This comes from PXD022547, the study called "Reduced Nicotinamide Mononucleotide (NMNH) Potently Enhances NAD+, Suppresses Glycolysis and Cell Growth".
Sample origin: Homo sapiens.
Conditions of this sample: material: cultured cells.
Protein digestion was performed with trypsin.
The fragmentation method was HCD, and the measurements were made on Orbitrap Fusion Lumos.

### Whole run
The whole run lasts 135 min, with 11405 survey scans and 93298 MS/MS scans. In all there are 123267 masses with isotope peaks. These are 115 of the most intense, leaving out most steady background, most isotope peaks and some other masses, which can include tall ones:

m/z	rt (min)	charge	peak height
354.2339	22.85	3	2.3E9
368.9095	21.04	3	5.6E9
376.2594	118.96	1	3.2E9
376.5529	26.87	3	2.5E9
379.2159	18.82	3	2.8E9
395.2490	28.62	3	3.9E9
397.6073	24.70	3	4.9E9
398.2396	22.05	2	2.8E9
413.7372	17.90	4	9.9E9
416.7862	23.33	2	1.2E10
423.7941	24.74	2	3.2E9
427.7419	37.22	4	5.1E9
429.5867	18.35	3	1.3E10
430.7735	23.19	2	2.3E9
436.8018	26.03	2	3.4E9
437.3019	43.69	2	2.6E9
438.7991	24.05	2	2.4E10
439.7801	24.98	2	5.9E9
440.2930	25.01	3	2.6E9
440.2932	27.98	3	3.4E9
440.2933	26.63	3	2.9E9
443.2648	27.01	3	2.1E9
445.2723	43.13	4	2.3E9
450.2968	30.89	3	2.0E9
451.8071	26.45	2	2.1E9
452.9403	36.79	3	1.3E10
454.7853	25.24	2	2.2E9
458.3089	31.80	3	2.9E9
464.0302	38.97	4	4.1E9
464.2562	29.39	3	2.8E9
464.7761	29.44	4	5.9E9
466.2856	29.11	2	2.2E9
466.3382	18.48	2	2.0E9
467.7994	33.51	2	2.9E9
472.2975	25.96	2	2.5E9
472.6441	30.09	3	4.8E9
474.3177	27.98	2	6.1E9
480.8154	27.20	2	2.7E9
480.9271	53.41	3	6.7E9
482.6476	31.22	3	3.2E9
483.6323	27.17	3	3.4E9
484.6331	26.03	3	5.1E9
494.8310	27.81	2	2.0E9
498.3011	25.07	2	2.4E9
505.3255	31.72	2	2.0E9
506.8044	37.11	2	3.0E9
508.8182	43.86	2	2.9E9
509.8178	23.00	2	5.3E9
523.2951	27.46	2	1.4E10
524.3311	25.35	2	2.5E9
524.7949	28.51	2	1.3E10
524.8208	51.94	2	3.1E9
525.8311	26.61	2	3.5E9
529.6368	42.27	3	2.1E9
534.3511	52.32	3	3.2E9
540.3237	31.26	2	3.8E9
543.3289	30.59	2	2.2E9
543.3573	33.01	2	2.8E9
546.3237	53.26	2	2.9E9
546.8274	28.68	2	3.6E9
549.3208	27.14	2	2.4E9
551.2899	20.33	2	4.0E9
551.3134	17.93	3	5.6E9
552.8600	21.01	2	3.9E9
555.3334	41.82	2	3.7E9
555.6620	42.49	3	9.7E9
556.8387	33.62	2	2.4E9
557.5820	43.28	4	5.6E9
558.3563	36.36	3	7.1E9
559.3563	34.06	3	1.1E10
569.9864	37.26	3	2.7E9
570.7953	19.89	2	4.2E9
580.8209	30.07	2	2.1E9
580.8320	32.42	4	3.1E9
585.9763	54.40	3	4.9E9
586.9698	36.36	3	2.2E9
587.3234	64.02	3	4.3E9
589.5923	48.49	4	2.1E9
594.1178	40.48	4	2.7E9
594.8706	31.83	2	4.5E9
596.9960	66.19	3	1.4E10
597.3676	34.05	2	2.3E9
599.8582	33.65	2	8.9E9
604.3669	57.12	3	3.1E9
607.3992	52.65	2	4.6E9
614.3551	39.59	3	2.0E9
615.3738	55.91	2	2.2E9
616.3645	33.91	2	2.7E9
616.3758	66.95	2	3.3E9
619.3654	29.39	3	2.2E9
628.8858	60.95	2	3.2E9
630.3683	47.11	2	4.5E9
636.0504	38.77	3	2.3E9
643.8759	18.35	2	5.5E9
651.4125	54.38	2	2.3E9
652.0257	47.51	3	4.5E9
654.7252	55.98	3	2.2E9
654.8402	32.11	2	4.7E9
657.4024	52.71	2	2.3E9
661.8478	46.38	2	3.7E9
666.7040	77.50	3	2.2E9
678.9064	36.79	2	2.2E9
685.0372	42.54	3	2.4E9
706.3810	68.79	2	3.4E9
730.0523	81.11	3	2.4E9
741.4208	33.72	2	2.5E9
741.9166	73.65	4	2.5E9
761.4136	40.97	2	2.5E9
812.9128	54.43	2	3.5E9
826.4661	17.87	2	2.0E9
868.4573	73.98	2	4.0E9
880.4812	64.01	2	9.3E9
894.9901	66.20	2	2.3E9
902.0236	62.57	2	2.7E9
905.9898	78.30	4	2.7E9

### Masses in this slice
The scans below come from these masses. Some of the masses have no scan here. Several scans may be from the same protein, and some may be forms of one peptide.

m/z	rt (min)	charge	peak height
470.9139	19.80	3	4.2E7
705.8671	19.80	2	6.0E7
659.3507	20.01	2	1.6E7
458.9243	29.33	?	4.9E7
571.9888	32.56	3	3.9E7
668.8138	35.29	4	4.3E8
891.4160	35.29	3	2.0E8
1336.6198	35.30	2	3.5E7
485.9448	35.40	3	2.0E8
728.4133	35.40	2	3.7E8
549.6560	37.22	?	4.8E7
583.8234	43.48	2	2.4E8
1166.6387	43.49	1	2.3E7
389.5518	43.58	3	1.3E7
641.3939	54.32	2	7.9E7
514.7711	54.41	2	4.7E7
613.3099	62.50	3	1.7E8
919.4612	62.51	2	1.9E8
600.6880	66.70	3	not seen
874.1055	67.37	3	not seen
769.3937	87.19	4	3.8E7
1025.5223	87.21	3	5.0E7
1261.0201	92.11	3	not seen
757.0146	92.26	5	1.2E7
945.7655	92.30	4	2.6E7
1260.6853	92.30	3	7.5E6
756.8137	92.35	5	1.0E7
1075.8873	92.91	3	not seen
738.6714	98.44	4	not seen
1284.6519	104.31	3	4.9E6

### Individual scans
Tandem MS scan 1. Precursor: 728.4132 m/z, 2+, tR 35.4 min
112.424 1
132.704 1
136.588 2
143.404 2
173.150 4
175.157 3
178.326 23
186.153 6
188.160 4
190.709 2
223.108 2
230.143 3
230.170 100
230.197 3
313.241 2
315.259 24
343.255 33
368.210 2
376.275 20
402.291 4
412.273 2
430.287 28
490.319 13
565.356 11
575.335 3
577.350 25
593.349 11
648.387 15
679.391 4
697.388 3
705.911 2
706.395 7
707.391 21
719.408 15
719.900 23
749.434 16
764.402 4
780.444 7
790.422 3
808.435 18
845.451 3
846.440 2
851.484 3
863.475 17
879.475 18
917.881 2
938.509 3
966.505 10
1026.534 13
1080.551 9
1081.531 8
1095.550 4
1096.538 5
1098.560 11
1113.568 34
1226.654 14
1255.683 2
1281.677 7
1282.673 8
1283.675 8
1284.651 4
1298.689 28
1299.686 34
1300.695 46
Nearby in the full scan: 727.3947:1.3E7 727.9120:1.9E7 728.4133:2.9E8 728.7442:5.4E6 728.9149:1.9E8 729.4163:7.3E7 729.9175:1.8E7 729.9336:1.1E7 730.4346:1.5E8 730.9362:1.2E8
Fragment matches:
230.170  tag ion
315.259  a1
343.255  b1
376.275  y1
402.291  a2
412.273  b2-H2O
430.287  b2
490.319  y2
565.356  a3
575.335  b3-H2O
577.350  y3
593.349  b3
648.387  y4
707.391  b4
719.408  p-H2O^2
719.900  p-NH3^2
749.434  y5
780.444  a5
790.422  b5-H2O
808.435  b5
846.440  y6-NH3
851.484  a6
863.475  y6
879.475  b6
938.509  a7
966.505  b7
1026.534  y7
1080.551  b8
1095.550  y8-H2O
1096.538  y8-NH3
1113.568  y8
Candidates, best first: {"(+229.16)-LSYNTASNK(+229.16)": "very high, 99%"}
From: Large ribosomal subunit protein eL34 (RPL34, P49207)

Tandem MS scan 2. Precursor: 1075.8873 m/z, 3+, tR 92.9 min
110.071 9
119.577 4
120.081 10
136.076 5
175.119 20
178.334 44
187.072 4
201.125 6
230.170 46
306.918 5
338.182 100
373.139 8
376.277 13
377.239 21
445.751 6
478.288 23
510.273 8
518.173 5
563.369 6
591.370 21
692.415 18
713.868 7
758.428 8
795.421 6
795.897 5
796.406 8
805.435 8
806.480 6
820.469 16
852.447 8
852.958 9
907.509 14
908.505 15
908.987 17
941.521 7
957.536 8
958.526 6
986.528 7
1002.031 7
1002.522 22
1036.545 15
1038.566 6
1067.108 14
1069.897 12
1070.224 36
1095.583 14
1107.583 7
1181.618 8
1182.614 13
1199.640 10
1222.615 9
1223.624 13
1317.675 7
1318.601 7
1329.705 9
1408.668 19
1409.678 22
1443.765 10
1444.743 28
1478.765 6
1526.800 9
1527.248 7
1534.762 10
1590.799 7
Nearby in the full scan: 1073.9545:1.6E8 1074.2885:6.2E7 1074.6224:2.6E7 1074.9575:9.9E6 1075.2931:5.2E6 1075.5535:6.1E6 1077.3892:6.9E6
Fragment matches: nothing assigned
Candidates, best first: unidentified
Seems to contain ions of: (+229.16)-FTLTQSEADADILFNFSHFK(+229.16)DYR, 3+, precursor 1075.22. Ions: y1 175.119, y2 338.182, b2 478.288, b3 591.370, b4 692.415, b6 907.509, y5 957.536, b7 1036.545, b8 1107.583, b9 1222.615

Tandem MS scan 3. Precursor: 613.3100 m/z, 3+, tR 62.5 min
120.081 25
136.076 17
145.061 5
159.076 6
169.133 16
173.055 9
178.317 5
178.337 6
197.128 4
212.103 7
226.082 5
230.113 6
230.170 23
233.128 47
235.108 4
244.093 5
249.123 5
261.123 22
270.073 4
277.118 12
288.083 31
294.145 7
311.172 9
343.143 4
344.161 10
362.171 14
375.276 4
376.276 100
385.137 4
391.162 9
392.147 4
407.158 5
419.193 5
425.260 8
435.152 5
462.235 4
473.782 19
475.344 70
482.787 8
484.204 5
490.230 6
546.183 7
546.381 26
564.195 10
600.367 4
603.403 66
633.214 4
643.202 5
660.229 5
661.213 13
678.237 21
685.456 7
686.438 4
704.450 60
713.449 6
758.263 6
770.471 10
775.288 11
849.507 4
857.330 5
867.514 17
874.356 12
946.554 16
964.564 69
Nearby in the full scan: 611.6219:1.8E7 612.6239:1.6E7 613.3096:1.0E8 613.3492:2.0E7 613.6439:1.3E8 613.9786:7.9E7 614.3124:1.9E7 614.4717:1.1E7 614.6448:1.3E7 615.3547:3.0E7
Fragment matches:
120.081  imm F
136.076  imm Y
145.061  a2
159.076  internal TG
169.133  internal PV-CO
173.055  b2
197.128  internal PV
212.103  internal NP
226.082  internal EN-H2O
230.113  internal TGA
230.170  tag ion
233.128  internal PY-CO
244.093  internal EN
249.123  internal FE-CO
261.123  internal PY
270.073  b3-H2O
277.118  internal FE
288.083  b3
311.172  internal NPV
344.161  internal PYT-H2O
362.171  internal PYT
376.276  y1
391.162  internal FEN
392.147  internal DFE
407.158  a4
419.193  internal PYTG
425.260  y6-H2O^2
435.152  b4
473.782  y7-H2O^2
475.344  y2
482.787  y7^2
490.230  internal PYTGA
546.183  b5-H2O
546.381  y3
564.195  b5
603.403  y4
660.229  b6-H2O
661.213  b6-NH3
678.237  b6
686.438  y5-H2O
704.450  y5
758.263  b7-NH3
775.288  b7
849.507  y6-H2O
857.330  b8-NH3
867.514  y6
874.356  b8
946.554  y7-H2O
964.564  y7
Candidates, best first: {"DGDFENPVPYTGAVK(+229.16)": "very high, 99%"}
From: Endoplasmic reticulum resident protein 29 (ERP29, P30040)

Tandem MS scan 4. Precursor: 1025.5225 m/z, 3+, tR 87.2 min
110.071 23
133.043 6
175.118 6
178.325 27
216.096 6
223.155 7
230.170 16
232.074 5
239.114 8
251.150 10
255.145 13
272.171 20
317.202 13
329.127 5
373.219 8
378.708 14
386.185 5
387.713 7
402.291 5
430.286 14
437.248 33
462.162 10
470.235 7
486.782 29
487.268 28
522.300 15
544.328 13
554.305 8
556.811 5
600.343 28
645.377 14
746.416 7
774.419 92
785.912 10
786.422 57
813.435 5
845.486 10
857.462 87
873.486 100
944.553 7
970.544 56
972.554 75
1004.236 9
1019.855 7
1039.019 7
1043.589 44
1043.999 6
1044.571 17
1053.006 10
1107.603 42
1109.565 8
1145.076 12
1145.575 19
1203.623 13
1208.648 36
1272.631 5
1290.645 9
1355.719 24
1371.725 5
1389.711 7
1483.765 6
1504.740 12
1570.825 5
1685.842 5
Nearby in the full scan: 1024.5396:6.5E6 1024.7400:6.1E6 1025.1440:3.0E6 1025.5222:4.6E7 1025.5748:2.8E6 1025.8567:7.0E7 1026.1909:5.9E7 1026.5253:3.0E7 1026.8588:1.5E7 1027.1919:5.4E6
Fragment matches:
110.071  imm H
133.043  imm C(cam)
175.118  y1
216.096  internal NT
223.155  internal HL-CO
230.170  tag ion
232.074  internal AC(+57.02)
239.114  internal TH
251.150  internal HL
255.145  y2-NH3
272.171  y2
317.202  b1
373.219  y3
402.291  a2
430.286  b2
462.162  internal C(+57.02)SVD
470.235  y4-NH3
544.328  b3
554.305  y9^2
600.343  y5
645.377  b4
774.419  b5
785.912  y13^2
786.422  y6
845.486  a6
857.462  y7
873.486  b6
944.553  a7
970.544  y8
972.554  b7
1019.855  p-NH3^3
1043.589  b8
1043.999  b17-H2O^2
1053.006  b17^2
1107.603  y9
1145.076  b19^2
1145.575  b19^2 13C
1203.623  b9
1208.648  y10
1272.631  b10-H2O
1290.645  b10
1355.719  y11
1371.725  b11-H2O
1389.711  b11
1483.765  y12
1504.740  b12
1570.825  y13
1685.842  y14
Candidates, best first: {"(+229.16)-SINTEVVAC(+57.02)SVDSQFTHLAWINTPR": "very high, 99%"}
From: Peroxiredoxin-4 (PRDX4, Q13162)

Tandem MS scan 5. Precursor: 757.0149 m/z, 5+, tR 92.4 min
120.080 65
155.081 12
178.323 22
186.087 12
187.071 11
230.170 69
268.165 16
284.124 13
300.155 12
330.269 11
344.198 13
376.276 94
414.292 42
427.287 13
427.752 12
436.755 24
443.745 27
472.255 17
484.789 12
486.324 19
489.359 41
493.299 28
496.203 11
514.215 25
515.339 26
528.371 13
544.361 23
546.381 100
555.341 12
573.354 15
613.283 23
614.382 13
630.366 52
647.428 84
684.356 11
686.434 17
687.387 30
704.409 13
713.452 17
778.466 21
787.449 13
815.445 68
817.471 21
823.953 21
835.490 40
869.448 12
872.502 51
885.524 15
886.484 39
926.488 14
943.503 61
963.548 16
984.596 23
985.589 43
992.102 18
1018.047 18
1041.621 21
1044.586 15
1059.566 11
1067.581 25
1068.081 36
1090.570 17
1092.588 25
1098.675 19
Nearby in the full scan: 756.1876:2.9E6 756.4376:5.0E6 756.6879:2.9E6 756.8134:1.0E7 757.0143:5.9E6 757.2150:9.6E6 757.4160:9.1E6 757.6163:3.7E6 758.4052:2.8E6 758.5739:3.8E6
Fragment matches:
120.080  imm F
155.081  internal PG
186.087  internal GQ
230.170  tag ion
268.165  internal PGI
376.276  y1
414.292  b2
489.359  y2
515.339  b3
528.371  y3-H2O
544.361  internal SK(+229.16)V
546.381  y3
630.366  b4
647.428  y4
687.387  b5
778.466  y5
787.449  a6
815.445  b6
823.953  y14^2
835.490  y6
869.448  b7-NH3
886.484  b7
943.503  b8
963.548  y7
1018.047  b16^2
1067.581  b17^2
1068.081  b17^2 13C
1090.570  b9
1092.588  y8
Candidates, best first: {"(+229.16)-AITDGQAGFGNDTLSK(+229.16)VPGISSIEQGMTGLK(+229.16) selected as M+1": "very high, 99%"}
From: YTH domain-containing family protein 3 (YTHDF3, Q7Z739)

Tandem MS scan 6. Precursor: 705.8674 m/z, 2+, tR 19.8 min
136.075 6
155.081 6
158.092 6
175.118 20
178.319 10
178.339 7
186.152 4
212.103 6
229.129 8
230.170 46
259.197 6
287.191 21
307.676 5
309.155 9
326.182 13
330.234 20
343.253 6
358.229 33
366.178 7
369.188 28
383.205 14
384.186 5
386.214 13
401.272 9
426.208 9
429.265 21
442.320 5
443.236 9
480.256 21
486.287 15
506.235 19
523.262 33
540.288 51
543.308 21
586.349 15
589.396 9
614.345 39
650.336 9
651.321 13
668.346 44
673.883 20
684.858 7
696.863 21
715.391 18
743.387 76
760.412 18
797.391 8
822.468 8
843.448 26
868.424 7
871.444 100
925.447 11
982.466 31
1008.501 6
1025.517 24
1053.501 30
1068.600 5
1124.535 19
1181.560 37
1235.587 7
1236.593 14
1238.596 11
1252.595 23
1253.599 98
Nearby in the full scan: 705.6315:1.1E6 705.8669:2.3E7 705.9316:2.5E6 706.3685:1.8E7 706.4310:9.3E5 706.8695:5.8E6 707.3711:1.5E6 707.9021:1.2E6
Fragment matches:
155.081  internal PG
158.092  y1-NH3
175.118  y1
212.103  internal GPG
230.170  tag ion
259.197  a1
287.191  b1
309.155  internal PGPG
330.234  a2
358.229  b2
366.178  internal PGPGG
369.188  y4-NH3
386.214  y4
401.272  a3
426.208  y5-NH3
429.265  b3
443.236  y5
486.287  b4
523.262  y6-NH3
540.288  y6
543.308  b5
586.349  a6
614.345  b6
651.321  y7-NH3
668.346  y7
696.863  p-H2O^2
715.391  a7
743.387  b7
797.391  y8
843.448  a8
868.424  y9
871.444  b8
925.447  y10
982.466  y11
1008.501  b10-NH3
1025.517  b10
1053.501  y12
1124.535  y13
Candidates, best first: {"(+229.16)-GAAGGAEQPGPGGR": "very high, 99%"}
From: Ethanolamine-phosphate cytidylyltransferase (PCYT2, Q99447)

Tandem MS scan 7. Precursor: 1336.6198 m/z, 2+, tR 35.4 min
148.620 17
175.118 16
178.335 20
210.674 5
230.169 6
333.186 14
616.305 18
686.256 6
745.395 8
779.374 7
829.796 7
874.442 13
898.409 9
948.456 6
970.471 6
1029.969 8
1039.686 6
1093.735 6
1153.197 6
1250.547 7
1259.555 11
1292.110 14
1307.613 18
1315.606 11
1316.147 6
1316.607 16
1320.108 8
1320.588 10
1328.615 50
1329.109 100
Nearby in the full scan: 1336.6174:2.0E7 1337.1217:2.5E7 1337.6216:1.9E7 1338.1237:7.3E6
Fragment matches:
175.118  y1
230.169  tag ion
333.186  y3
616.305  y6
745.395  b4
779.374  y7
874.442  b5
Candidates, best first: {"(+229.16)-TREEEC(+57.02)HFYAGGQVYPGEASR": "high, 90%"}
From: Peroxiredoxin-4 (PRDX4, Q13162)

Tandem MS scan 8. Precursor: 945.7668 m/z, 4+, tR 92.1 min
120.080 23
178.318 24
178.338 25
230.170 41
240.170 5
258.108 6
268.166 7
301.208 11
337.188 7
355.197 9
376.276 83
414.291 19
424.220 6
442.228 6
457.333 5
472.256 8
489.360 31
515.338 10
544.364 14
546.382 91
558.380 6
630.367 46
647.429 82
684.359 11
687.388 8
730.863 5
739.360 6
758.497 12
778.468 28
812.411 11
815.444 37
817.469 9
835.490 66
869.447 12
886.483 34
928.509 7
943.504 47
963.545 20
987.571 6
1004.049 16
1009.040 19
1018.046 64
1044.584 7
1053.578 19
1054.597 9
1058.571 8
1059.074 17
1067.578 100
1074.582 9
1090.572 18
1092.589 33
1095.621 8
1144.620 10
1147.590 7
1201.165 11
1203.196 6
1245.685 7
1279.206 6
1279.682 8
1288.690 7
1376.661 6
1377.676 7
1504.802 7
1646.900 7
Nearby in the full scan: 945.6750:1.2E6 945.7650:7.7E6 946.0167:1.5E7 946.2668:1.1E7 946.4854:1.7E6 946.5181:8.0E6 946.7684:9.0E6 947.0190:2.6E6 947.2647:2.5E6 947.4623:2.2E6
Fragment matches:
120.080  imm F
230.170  tag ion
258.108  internal EQ
268.166  internal PGI
301.208  b1
355.197  internal PGIS
376.276  y1
414.291  b2
442.228  internal PGISS
457.333  internal K(+229.16)V
489.360  y2
515.338  b3
544.364  internal SK(+229.16)V
546.382  y3
558.380  internal LSK(+229.16)
630.367  b4
647.429  y4
687.388  b5
778.468  y5
815.444  b6
835.490  y6
886.483  b7
943.504  b8
963.545  y7
1009.040  b16-H2O^2
1018.046  b16^2
1058.571  b17-H2O^2
1059.074  b17-NH3^2
1067.578  b17^2
1074.582  y8-H2O
1090.572  b9
1092.589  y8
1144.620  b19^2
1147.590  b10
1201.165  b20^2
1279.682  b22-NH3^2
1376.661  b12
1377.676  b12 13C
1646.900  y14
Candidates, best first: {"(+229.16)-AITDGQAGFGNDTLSK(+229.16)VPGISSIEQGMTGLK(+229.16)": "very high, 99%"}
From: YTH domain-containing family protein 3 (YTHDF3, Q7Z739)

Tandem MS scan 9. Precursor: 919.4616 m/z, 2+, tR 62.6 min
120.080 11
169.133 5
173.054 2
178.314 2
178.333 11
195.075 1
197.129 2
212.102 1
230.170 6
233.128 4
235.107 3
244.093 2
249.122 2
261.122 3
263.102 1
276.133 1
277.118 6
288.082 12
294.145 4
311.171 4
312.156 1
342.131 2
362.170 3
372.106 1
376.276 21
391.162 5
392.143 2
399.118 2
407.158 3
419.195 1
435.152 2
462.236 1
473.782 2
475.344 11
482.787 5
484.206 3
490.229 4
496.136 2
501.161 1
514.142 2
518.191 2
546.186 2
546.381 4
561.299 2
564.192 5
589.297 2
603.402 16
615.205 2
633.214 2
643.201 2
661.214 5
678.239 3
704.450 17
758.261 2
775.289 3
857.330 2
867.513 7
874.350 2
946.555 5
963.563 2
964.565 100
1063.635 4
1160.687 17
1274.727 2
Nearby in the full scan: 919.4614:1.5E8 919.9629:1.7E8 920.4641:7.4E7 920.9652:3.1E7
The same neutral mass as scan 3, at another charge and at about the same time. Shared peaks include scan 3's y1, y2, y3, y4, y5, y6, y7 and y7^2.
Fragment matches:
120.080  imm F
169.133  internal PV-CO
173.054  b2
197.129  internal PV
212.102  internal NP
230.170  tag ion
233.128  internal PY-CO
235.107  internal DF-CO
244.093  internal EN
249.122  internal FE-CO
261.122  internal PY
263.102  internal DF
277.118  internal FE
288.082  b3
311.171  internal NPV
362.170  internal PYT
376.276  y1
391.162  internal FEN
392.143  internal DFE
407.158  a4
419.195  internal PYTG
435.152  b4
473.782  y7-H2O^2
475.344  y2
482.787  y7^2
490.229  internal PYTGA
546.186  b5-H2O
546.381  y3
564.192  b5
589.297  internal PYTGAV
603.402  y4
661.214  b6-NH3
678.239  b6
704.450  y5
758.261  b7-NH3
775.289  b7
857.330  b8-NH3
867.513  y6
874.350  b8
946.555  y7-H2O
964.565  y7
1063.635  y8
1160.687  y9
1274.727  y10
Candidates, best first: {"DGDFENPVPYTGAVK(+229.16)": "very high, 99%"}
From: Endoplasmic reticulum resident protein 29 (ERP29, P30040)

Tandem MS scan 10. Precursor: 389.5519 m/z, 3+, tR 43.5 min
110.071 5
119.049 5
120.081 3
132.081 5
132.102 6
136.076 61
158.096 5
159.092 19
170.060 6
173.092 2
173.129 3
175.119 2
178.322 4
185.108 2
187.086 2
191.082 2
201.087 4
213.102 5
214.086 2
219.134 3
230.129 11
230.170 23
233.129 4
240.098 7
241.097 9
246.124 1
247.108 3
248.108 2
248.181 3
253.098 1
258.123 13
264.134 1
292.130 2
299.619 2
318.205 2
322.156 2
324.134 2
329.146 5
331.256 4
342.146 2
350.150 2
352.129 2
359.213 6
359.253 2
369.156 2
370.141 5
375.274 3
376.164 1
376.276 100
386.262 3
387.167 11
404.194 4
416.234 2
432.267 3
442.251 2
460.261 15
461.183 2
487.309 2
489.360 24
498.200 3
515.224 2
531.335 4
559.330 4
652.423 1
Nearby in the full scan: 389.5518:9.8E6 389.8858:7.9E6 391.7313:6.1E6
Fragment matches:
136.076  imm Y
159.092  imm W
173.092  internal AE-CO
201.087  internal AE
230.129  a2
230.170  tag ion
258.123  b2
264.134  internal QY-CO
292.130  internal QY
318.205  y3-NH3^2
329.146  internal AEQ
359.253  y1-NH3
369.156  b3-H2O
376.276  y1
387.167  b3
489.360  y2
498.200  b4-NH3
515.224  b4
652.423  y3
Candidates, best first: {"WAEQYLK(+229.16)": "very high, 98%"}
From: Endoplasmic reticulum resident protein 29 (ERP29, P30040)

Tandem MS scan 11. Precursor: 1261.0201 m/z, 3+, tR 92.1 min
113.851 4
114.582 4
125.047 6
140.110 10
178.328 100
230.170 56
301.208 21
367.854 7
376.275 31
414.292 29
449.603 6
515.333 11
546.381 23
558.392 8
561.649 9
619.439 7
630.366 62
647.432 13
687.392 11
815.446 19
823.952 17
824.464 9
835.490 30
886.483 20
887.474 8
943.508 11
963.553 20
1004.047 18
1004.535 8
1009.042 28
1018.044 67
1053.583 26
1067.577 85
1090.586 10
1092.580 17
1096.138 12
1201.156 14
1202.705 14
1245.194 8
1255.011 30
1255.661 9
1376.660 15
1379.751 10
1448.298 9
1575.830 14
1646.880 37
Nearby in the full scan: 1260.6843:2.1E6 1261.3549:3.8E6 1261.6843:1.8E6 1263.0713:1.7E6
Fragment matches:
230.170  tag ion
301.208  b1
376.275  y1
414.292  b2
515.333  b3
546.381  y3
630.366  b4
647.432  y4
687.392  b5
815.446  b6
823.952  y14^2
835.490  y6
886.483  b7
943.508  b8
963.553  y7
1009.042  b16-H2O^2
1018.044  b16^2
1067.577  b17^2
1090.586  b9
1092.580  y8
1201.156  b20^2
1202.705  y19^2
1255.011  p-NH3^3
1376.660  b12
1379.751  y11
1575.830  y27^2
1646.880  y14
Candidates, best first: {"(+229.16)-AITDGQAGFGNDTLSK(+229.16)VPGISSIEQGMTGLK(+229.16) selected as M+1": "very high, 99%"}
From: YTH domain-containing family protein 3 (YTHDF3, Q7Z739)

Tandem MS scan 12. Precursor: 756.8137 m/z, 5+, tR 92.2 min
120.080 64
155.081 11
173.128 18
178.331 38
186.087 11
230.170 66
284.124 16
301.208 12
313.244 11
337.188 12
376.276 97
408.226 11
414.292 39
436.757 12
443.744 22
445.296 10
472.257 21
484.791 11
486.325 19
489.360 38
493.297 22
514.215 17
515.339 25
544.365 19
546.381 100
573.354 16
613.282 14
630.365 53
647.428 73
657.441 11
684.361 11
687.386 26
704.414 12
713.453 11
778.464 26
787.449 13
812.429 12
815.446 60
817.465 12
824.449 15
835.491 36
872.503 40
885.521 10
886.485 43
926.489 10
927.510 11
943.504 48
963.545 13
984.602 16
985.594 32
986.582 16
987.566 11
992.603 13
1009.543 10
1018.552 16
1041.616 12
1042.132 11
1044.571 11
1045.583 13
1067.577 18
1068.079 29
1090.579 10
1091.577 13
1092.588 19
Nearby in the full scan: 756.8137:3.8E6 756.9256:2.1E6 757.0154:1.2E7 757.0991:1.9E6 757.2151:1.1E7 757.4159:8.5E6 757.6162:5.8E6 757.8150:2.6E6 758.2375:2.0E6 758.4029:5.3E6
The same neutral mass as scan 8, at another charge and at about the same time. Recurring here: scan 8's y1, y2, y3, y4, y5, y6, y7 and y8.
Fragment matches:
120.080  imm F
155.081  internal PG
186.087  internal GQ
230.170  tag ion
301.208  b1
376.276  y1
414.292  b2
445.296  internal SK(+229.16)
489.360  y2
515.339  b3
544.365  internal SK(+229.16)V
546.381  y3
630.365  b4
647.428  y4
687.386  b5
778.464  y5
787.449  a6
815.446  b6
835.491  y6
886.485  b7
943.504  b8
963.545  y7
1067.577  b17^2
1068.079  b17^2 13C
1090.579  b9
1091.577  b9 13C
1092.588  y8
Candidates, best first: {"(+229.16)-AITDGQAGFGNDTLSK(+229.16)VPGISSIEQGMTGLK(+229.16)": "very high, 99%"}
From: YTH domain-containing family protein 3 (YTHDF3, Q7Z739)

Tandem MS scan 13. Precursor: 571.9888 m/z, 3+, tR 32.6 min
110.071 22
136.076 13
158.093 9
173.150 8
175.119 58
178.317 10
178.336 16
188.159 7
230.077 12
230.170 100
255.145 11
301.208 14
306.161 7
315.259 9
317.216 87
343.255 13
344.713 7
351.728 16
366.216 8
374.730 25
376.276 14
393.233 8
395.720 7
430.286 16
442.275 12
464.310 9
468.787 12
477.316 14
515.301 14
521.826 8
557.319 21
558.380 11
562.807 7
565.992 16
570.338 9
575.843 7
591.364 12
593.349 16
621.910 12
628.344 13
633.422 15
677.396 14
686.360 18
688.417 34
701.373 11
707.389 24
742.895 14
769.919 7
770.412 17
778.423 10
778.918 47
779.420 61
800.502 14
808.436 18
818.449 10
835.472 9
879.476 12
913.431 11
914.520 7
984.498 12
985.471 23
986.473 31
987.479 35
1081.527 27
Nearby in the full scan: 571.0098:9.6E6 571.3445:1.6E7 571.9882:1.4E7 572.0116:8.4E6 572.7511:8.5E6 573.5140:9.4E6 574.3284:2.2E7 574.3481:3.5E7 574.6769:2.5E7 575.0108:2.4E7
Compared with scan 1, this peptide measures about 258.13 Da heavier. The peaks in common include that scan's b1, b2, b3, b4, b5 and b6. Shifted by that mass: that scan's y3 to 835.472 (y5 here).
Fragment matches:
136.076  imm Y
158.093  y1-NH3
175.119  y1
230.170  tag ion
315.259  a1
317.216  y3^2
343.255  b1
366.216  y4-NH3^2
374.730  y4^2
430.286  b2
565.992  p-H2O^3
593.349  b3
633.422  y3
686.360  y10^2
707.389  b4
770.412  b10^2
808.436  b5
818.449  y5-NH3
835.472  y5
879.476  b6
1081.527  b8
Candidates, best first: {"(+229.16)-LSYNTASN(+0.98)K(+229.16)TR": "very high, 99%"}
From: Large ribosomal subunit protein eL34 (RPL34, P49207)

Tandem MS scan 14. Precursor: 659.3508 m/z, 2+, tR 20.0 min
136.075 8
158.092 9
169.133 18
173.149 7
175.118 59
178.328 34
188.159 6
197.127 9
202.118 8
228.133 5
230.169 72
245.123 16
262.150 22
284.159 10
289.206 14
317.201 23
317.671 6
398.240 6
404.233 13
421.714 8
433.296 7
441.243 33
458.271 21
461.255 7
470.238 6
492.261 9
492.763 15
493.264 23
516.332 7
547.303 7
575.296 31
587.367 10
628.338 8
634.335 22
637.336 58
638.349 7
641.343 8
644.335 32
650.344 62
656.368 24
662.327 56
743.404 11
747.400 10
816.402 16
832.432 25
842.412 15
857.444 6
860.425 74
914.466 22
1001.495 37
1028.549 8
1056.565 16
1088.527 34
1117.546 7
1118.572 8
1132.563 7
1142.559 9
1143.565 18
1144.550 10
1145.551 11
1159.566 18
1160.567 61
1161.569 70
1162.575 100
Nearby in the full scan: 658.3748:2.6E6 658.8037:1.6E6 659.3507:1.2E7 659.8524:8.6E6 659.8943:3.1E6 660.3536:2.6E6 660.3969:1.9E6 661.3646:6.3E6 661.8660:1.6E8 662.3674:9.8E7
Fragment matches:
158.092  y1-NH3
169.133  internal PV-CO
175.118  y1
197.127  internal PV
230.169  tag ion
245.123  y2-NH3
262.150  y2
284.159  internal PVS
289.206  a1
317.201  b1
404.233  b2
441.243  y4-NH3
458.271  y4
461.255  b3
547.303  a4
575.296  b4
634.335  a5
650.344  p-H2O^2
656.368  y6
662.327  b5
743.404  y7
832.432  a7
842.412  b7-H2O
857.444  y8
860.425  b7
914.466  y9
1001.495  y10
Candidates, best first: {"(+229.16)-SSGNSPTPVSR": "very high, 99%"}
From: BAG family molecular chaperone regulator 4 (BAG4, O95429)

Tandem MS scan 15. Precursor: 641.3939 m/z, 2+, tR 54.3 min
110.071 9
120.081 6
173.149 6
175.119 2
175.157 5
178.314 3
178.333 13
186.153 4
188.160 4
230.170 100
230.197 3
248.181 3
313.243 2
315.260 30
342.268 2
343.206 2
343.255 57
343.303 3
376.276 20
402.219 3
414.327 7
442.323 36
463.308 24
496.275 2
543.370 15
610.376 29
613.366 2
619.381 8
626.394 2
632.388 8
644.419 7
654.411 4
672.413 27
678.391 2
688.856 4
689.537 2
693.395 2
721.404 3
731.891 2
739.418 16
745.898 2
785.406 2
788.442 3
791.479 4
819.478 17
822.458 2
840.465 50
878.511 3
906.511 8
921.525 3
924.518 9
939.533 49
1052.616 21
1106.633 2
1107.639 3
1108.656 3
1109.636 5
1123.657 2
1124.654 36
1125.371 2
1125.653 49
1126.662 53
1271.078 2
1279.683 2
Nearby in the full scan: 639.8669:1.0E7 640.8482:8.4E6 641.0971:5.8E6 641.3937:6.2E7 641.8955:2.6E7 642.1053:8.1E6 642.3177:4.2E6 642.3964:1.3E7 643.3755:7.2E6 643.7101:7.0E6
Fragment matches:
120.081  imm F
230.170  tag ion
315.260  a1
343.255  b1
376.276  y1
414.327  a2
442.323  b2
463.308  y2
543.370  b3
610.376  y3
632.388  p-H2O^2
644.419  a4
672.413  b4
721.404  y4-H2O
739.418  y4
819.478  b5
822.458  y5-H2O
840.465  y5
906.511  b6
921.525  y6-H2O
939.533  y6
Candidates, best first: {"(+229.16)-LVTEFSK(+229.16)": "very high, 99%"}
From: RNA-binding protein NOB1 (NOB1, Q9ULX3)

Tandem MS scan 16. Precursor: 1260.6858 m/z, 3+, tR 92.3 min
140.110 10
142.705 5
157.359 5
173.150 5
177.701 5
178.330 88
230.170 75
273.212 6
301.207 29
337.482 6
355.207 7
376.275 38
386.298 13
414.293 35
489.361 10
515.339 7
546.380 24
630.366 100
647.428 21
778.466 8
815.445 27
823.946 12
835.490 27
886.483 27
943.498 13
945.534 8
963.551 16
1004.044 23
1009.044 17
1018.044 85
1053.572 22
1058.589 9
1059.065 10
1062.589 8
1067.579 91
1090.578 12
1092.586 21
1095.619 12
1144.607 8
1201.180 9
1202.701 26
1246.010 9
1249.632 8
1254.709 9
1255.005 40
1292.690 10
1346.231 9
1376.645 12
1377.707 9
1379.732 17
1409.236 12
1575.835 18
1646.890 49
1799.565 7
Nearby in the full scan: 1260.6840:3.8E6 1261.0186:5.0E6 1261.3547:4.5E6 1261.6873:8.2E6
The same neutral mass as scan 8, in a different charge state and at about the same time. Recurring here: scan 8's y2, y3, y4, y5, y6, y7, y8 and y14.
Fragment matches:
230.170  tag ion
273.212  a1
301.207  b1
376.275  y1
386.298  a2
414.293  b2
489.361  y2
515.339  b3
546.380  y3
630.366  b4
647.428  y4
778.466  y5
815.445  b6
823.946  y14^2
835.490  y6
886.483  b7
943.498  b8
945.534  y7-H2O
963.551  y7
1009.044  b16-H2O^2
1018.044  b16^2
1058.589  b17-H2O^2
1059.065  b17-NH3^2
1067.579  b17^2
1090.578  b9
1092.586  y8
1095.619  y17^2
1144.607  b19^2
1201.180  b20^2
1202.701  y19^2
1255.005  p-NH3^3
1292.690  y10
1376.645  b12
1379.732  y11
1409.236  b24^2
1575.835  y27^2
1646.890  y14
Candidates, best first: {"(+229.16)-AITDGQAGFGNDTLSK(+229.16)VPGISSIEQGMTGLK(+229.16)": "very high, 99%"}
From: YTH domain-containing family protein 3 (YTHDF3, Q7Z739)

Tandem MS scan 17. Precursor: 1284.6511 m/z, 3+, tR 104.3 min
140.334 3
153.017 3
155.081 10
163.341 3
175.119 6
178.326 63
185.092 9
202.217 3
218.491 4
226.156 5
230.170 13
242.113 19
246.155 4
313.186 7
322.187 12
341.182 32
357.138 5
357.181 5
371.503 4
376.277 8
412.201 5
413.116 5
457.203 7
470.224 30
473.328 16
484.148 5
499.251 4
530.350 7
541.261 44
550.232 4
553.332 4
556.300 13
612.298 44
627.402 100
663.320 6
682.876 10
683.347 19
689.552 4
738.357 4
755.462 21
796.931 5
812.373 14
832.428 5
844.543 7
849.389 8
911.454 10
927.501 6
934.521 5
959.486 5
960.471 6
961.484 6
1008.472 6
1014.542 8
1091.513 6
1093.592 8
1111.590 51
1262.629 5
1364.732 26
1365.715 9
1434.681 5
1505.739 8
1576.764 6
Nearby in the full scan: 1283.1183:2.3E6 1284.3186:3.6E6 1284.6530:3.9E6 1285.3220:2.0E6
Fragment matches: nothing assigned
Candidates, best first: no peptide assigned

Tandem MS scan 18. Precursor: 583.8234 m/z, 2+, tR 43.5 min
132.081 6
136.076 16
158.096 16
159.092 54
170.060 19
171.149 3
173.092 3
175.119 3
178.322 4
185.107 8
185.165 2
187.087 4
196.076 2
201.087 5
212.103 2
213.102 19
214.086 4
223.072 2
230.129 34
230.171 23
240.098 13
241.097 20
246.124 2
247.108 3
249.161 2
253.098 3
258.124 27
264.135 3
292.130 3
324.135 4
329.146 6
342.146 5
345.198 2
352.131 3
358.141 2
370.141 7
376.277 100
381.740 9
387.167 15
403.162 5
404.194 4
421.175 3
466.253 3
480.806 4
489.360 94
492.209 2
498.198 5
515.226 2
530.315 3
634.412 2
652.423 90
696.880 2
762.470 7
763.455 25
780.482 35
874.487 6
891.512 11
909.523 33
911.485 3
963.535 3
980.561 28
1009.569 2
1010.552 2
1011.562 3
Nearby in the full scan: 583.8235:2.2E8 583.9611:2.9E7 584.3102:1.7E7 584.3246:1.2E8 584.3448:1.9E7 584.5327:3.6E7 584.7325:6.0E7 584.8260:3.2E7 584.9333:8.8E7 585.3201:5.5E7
Same neutral mass as scan 10, in a different charge state and at about the same time. The peaks in common include scan 10's b2, b3, b4, y1, y2 and y3.
Fragment matches:
136.076  imm Y
159.092  imm W
173.092  internal AE-CO
201.087  internal AE
230.129  a2
230.171  tag ion
258.124  b2
264.135  internal QY-CO
292.130  internal QY
329.146  internal AEQ
376.277  y1
387.167  b3
403.162  internal EQY-H2O
421.175  internal EQY
489.360  y2
492.209  internal AEQY
498.198  b4-NH3
515.226  b4
634.412  y3-H2O
652.423  y3
762.470  y4-H2O
763.455  y4-NH3
780.482  y4
891.512  y5-H2O
909.523  y5
963.535  y6-NH3
980.561  y6
Candidates, best first: {"WAEQYLK(+229.16)": "very high, 99%"}
From: Endoplasmic reticulum resident protein 29 (ERP29, P30040)

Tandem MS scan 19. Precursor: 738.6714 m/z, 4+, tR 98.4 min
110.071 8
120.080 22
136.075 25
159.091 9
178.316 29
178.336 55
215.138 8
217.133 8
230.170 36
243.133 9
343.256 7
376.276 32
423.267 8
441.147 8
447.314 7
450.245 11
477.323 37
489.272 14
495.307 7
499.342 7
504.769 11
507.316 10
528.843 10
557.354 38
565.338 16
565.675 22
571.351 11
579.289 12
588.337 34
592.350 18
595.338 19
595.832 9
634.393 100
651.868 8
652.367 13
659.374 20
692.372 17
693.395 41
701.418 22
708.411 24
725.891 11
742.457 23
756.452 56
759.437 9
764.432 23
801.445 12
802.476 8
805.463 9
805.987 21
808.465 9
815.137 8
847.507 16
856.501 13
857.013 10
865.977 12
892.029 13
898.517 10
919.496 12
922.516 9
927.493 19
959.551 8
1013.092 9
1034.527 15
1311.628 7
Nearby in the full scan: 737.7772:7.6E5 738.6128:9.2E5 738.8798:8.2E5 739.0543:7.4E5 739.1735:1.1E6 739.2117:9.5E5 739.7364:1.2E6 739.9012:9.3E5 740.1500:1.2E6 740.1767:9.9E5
Fragment matches:
120.080  imm F
136.075  imm Y
215.138  internal LE-CO
230.170  tag ion
243.133  internal LE
376.276  y1
477.323  y2
528.843  b6^2
557.354  b7^2
592.350  y3
634.393  b9^2
693.395  y4
742.457  b3-NH3
756.452  b11^2
764.432  y5
805.987  b12^2
847.507  b13-H2O^2
856.501  b13^2
892.029  b14^2
927.493  y6
1013.092  b16^2
Candidates, best first: {"(+229.16)-K(+229.16)DGLALGPGPFVTALEYATDTK(+229.16)": "very high, 99%"}
From: Haloacid dehalogenase-like hydrolase domain-containing protein 2 (HDHD2, Q9H0R4)

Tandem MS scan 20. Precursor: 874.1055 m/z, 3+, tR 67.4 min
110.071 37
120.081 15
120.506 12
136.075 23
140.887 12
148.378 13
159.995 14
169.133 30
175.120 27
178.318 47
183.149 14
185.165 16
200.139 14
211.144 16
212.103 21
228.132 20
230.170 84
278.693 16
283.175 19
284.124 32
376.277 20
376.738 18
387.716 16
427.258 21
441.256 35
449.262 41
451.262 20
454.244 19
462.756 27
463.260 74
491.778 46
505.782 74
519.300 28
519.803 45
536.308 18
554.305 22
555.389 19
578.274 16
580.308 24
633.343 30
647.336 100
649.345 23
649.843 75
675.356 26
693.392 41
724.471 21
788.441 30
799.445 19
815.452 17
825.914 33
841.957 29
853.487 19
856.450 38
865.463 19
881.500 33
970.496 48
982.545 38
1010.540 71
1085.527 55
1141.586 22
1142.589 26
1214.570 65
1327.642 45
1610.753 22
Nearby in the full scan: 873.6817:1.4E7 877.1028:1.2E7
Fragment matches:
136.075  imm Y
175.120  y1
230.170  tag ion
284.124  internal EPG
376.738  b5^2
441.256  b6^2
451.262  y3
505.782  b7^2
554.305  b8^2
580.308  y4
647.336  b10^2
693.392  y5
825.914  b13^2
856.450  y6
881.500  b6
970.496  y7
982.545  a7
1010.540  b7
1085.527  y8
1214.570  y9
1327.642  y10
1610.753  y13
Candidates, best first: {"(+229.16)-RPTPAEEPGELEDNYLEYLR": "very high, 99%"}
From: FHF complex subunit HOOK-interacting protein 1B (FHIP1B, Q8N612)

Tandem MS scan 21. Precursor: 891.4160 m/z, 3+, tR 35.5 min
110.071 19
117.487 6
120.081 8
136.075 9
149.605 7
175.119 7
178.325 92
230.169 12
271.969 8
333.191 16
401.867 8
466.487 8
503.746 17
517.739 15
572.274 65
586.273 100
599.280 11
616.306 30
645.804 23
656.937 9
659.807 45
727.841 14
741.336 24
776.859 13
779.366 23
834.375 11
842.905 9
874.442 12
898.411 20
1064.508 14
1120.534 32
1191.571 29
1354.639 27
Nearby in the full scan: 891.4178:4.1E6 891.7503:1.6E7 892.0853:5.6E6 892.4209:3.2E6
Same neutral mass as scan 7, in a different charge state and at about the same time. Recurring here: scan 7's b5, y1, y3, y6 and y7.
Fragment matches:
110.071  imm H
120.081  imm F
136.075  imm Y
175.119  y1
230.169  tag ion
333.191  y3
503.746  y9^2
517.739  b6^2
586.273  b7^2
599.280  y6-NH3
616.306  y6
659.807  b8^2
741.336  b9^2
776.859  b10^2
779.366  y7
874.442  b5
1120.534  y11
1191.571  y12
1354.639  y13
Candidates, best first: {"(+229.16)-TREEEC(+57.02)HFYAGGQVYPGEASR": "very high, 99%"}
From: Peroxiredoxin-4 (PRDX4, Q13162)

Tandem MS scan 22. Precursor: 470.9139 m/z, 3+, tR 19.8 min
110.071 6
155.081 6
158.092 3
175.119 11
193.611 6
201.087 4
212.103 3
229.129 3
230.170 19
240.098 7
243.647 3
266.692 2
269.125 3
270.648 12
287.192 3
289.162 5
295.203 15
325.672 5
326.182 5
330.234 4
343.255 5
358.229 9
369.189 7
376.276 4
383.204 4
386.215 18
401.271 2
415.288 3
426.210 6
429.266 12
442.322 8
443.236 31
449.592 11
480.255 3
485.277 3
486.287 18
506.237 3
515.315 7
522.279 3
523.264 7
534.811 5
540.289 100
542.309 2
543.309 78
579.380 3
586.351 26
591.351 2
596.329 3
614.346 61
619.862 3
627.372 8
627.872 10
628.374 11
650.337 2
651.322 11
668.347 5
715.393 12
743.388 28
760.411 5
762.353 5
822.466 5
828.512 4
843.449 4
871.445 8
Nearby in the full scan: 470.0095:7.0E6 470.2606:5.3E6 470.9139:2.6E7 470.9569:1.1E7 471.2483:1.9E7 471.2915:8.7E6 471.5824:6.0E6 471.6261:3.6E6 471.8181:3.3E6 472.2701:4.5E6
The same neutral mass as scan 6, in a different charge state and at about the same time. Shared peaks include scan 6's b6, b7, b8, y1, y4, y5, y6 and y7.
Fragment matches:
155.081  internal PG
158.092  y1-NH3
175.119  y1
193.611  y4^2
201.087  internal AE
212.103  internal GPG
230.170  tag ion
269.125  internal GPGG
270.648  y6^2
287.192  b1
289.162  y3
330.234  a2
358.229  b2
369.189  y4-NH3
386.215  y4
401.271  a3
426.210  y5-NH3
429.266  b3
443.236  y5
486.287  b4
515.315  a5
523.264  y6-NH3
540.289  y6
543.309  b5
586.351  a6
614.346  b6
651.322  y7-NH3
668.347  y7
715.393  a7
743.388  b7
843.449  a8
871.445  b8
Candidates, best first: {"(+229.16)-GAAGGAEQPGPGGR": "very high, 99%"}
From: Ethanolamine-phosphate cytidylyltransferase (PCYT2, Q99447)

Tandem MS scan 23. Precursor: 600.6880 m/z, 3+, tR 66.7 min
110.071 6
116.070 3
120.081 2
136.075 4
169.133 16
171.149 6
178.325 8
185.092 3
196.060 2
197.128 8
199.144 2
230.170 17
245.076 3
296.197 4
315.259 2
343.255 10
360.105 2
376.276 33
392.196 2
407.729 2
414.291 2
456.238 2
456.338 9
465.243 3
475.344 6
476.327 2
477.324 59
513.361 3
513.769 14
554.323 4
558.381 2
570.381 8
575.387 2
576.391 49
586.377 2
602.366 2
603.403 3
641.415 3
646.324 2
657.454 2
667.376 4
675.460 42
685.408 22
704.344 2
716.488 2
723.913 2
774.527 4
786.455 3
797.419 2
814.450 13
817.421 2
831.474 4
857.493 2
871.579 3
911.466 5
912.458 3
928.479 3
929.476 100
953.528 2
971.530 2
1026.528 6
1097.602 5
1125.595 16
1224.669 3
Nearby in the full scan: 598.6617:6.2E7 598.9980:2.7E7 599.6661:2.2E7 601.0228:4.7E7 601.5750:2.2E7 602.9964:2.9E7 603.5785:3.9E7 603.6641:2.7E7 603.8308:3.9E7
Fragment matches:
169.133  internal PV-CO
171.149  internal VV-CO
197.128  internal PV
199.144  internal VV
230.170  tag ion
245.076  internal DE
296.197  internal PVV
315.259  a1
343.255  b1
360.105  internal DED
376.276  y1
456.338  b2
477.324  y2
558.381  y3-H2O
570.381  b3
576.391  y3
657.454  y4-H2O
675.460  y4
685.408  b4
774.527  y5
786.455  a5
797.419  b5-NH3
814.450  b5
871.579  y6
911.466  b6-H2O
912.458  b6-NH3
929.476  b6
1026.528  b7
1097.602  a8
1125.595  b8
1224.669  b9
Candidates, best first: {"(+229.16)-LLNDEDPVVVTK(+229.16)": "very high, 99%"}
From: Junction plakoglobin (JUP, P14923)

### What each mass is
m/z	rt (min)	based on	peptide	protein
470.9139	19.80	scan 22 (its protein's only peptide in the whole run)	(+229.16)-GAAGGAEQPGPGGR	PCYT2 (rests on one peptide)
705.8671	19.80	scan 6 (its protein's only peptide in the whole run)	(+229.16)-GAAGGAEQPGPGGR	PCYT2 (rests on one peptide)
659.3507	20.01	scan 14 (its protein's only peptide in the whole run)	(+229.16)-SSGNSPTPVSR	BAG4 (rests on one peptide)
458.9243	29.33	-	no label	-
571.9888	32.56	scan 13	(+229.16)-LSYNTASN(+0.98)K(+229.16)TR	RPL34
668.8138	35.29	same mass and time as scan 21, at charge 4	(+229.16)-TREEEC(+57.02)HFYAGGQVYPGEASR	PRDX4
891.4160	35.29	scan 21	(+229.16)-TREEEC(+57.02)HFYAGGQVYPGEASR	PRDX4
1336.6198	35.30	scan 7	(+229.16)-TREEEC(+57.02)HFYAGGQVYPGEASR	PRDX4
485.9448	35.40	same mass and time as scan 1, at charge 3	(+229.16)-LSYNTASNK(+229.16)	RPL34
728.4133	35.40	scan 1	(+229.16)-LSYNTASNK(+229.16)	RPL34
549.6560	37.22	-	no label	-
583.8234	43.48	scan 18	WAEQYLK(+229.16)	ERP29
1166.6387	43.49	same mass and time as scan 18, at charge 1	WAEQYLK(+229.16)	ERP29
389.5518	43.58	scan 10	WAEQYLK(+229.16)	ERP29
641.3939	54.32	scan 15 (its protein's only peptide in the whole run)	(+229.16)-LVTEFSK(+229.16)	NOB1 (rests on one peptide)
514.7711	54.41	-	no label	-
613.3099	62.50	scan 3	DGDFENPVPYTGAVK(+229.16)	ERP29
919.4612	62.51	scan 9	DGDFENPVPYTGAVK(+229.16)	ERP29
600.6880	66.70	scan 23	(+229.16)-LLNDEDPVVVTK(+229.16)	JUP
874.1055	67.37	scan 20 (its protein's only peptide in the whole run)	(+229.16)-RPTPAEEPGELEDNYLEYLR	FHIP1B (rests on one peptide)
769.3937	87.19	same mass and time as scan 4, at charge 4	(+229.16)-SINTEVVAC(+57.02)SVDSQFTHLAWINTPR	PRDX4
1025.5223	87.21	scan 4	(+229.16)-SINTEVVAC(+57.02)SVDSQFTHLAWINTPR	PRDX4
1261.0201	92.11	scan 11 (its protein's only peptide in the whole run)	(+229.16)-AITDGQAGFGNDTLSK(+229.16)VPGISSIEQGMTGLK(+229.16) selected as M+1	YTHDF3 (rests on one peptide)
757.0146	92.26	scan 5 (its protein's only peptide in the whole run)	(+229.16)-AITDGQAGFGNDTLSK(+229.16)VPGISSIEQGMTGLK(+229.16) selected as M+1	YTHDF3 (rests on one peptide)
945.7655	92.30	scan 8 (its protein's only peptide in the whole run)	(+229.16)-AITDGQAGFGNDTLSK(+229.16)VPGISSIEQGMTGLK(+229.16)	YTHDF3 (rests on one peptide)
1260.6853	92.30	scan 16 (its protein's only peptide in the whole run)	(+229.16)-AITDGQAGFGNDTLSK(+229.16)VPGISSIEQGMTGLK(+229.16)	YTHDF3 (rests on one peptide)
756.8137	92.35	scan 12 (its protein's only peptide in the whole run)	(+229.16)-AITDGQAGFGNDTLSK(+229.16)VPGISSIEQGMTGLK(+229.16)	YTHDF3 (rests on one peptide)
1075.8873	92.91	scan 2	no label	-
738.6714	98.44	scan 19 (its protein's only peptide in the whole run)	(+229.16)-K(+229.16)DGLALGPGPFVTALEYATDTK(+229.16)	HDHD2 (rests on one peptide)
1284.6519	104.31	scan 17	no label	-

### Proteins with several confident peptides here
- Scans 1 and 13: 2 peptides of Large ribosomal subunit protein eL34 (RPL34, P49207). These scans cover residues 11-21 of its 117 residues.
- Scans 3, 9, 10 and 18: 2 peptides of Endoplasmic reticulum resident protein 29 (ERP29, P30040). These scans cover residues 123-137 and 198-204 of its 261 residues.
- Scans 4, 7 and 21: 2 peptides of Peroxiredoxin-4 (PRDX4, Q13162). These scans cover residues 46-66 and 140-164 of its 271 residues.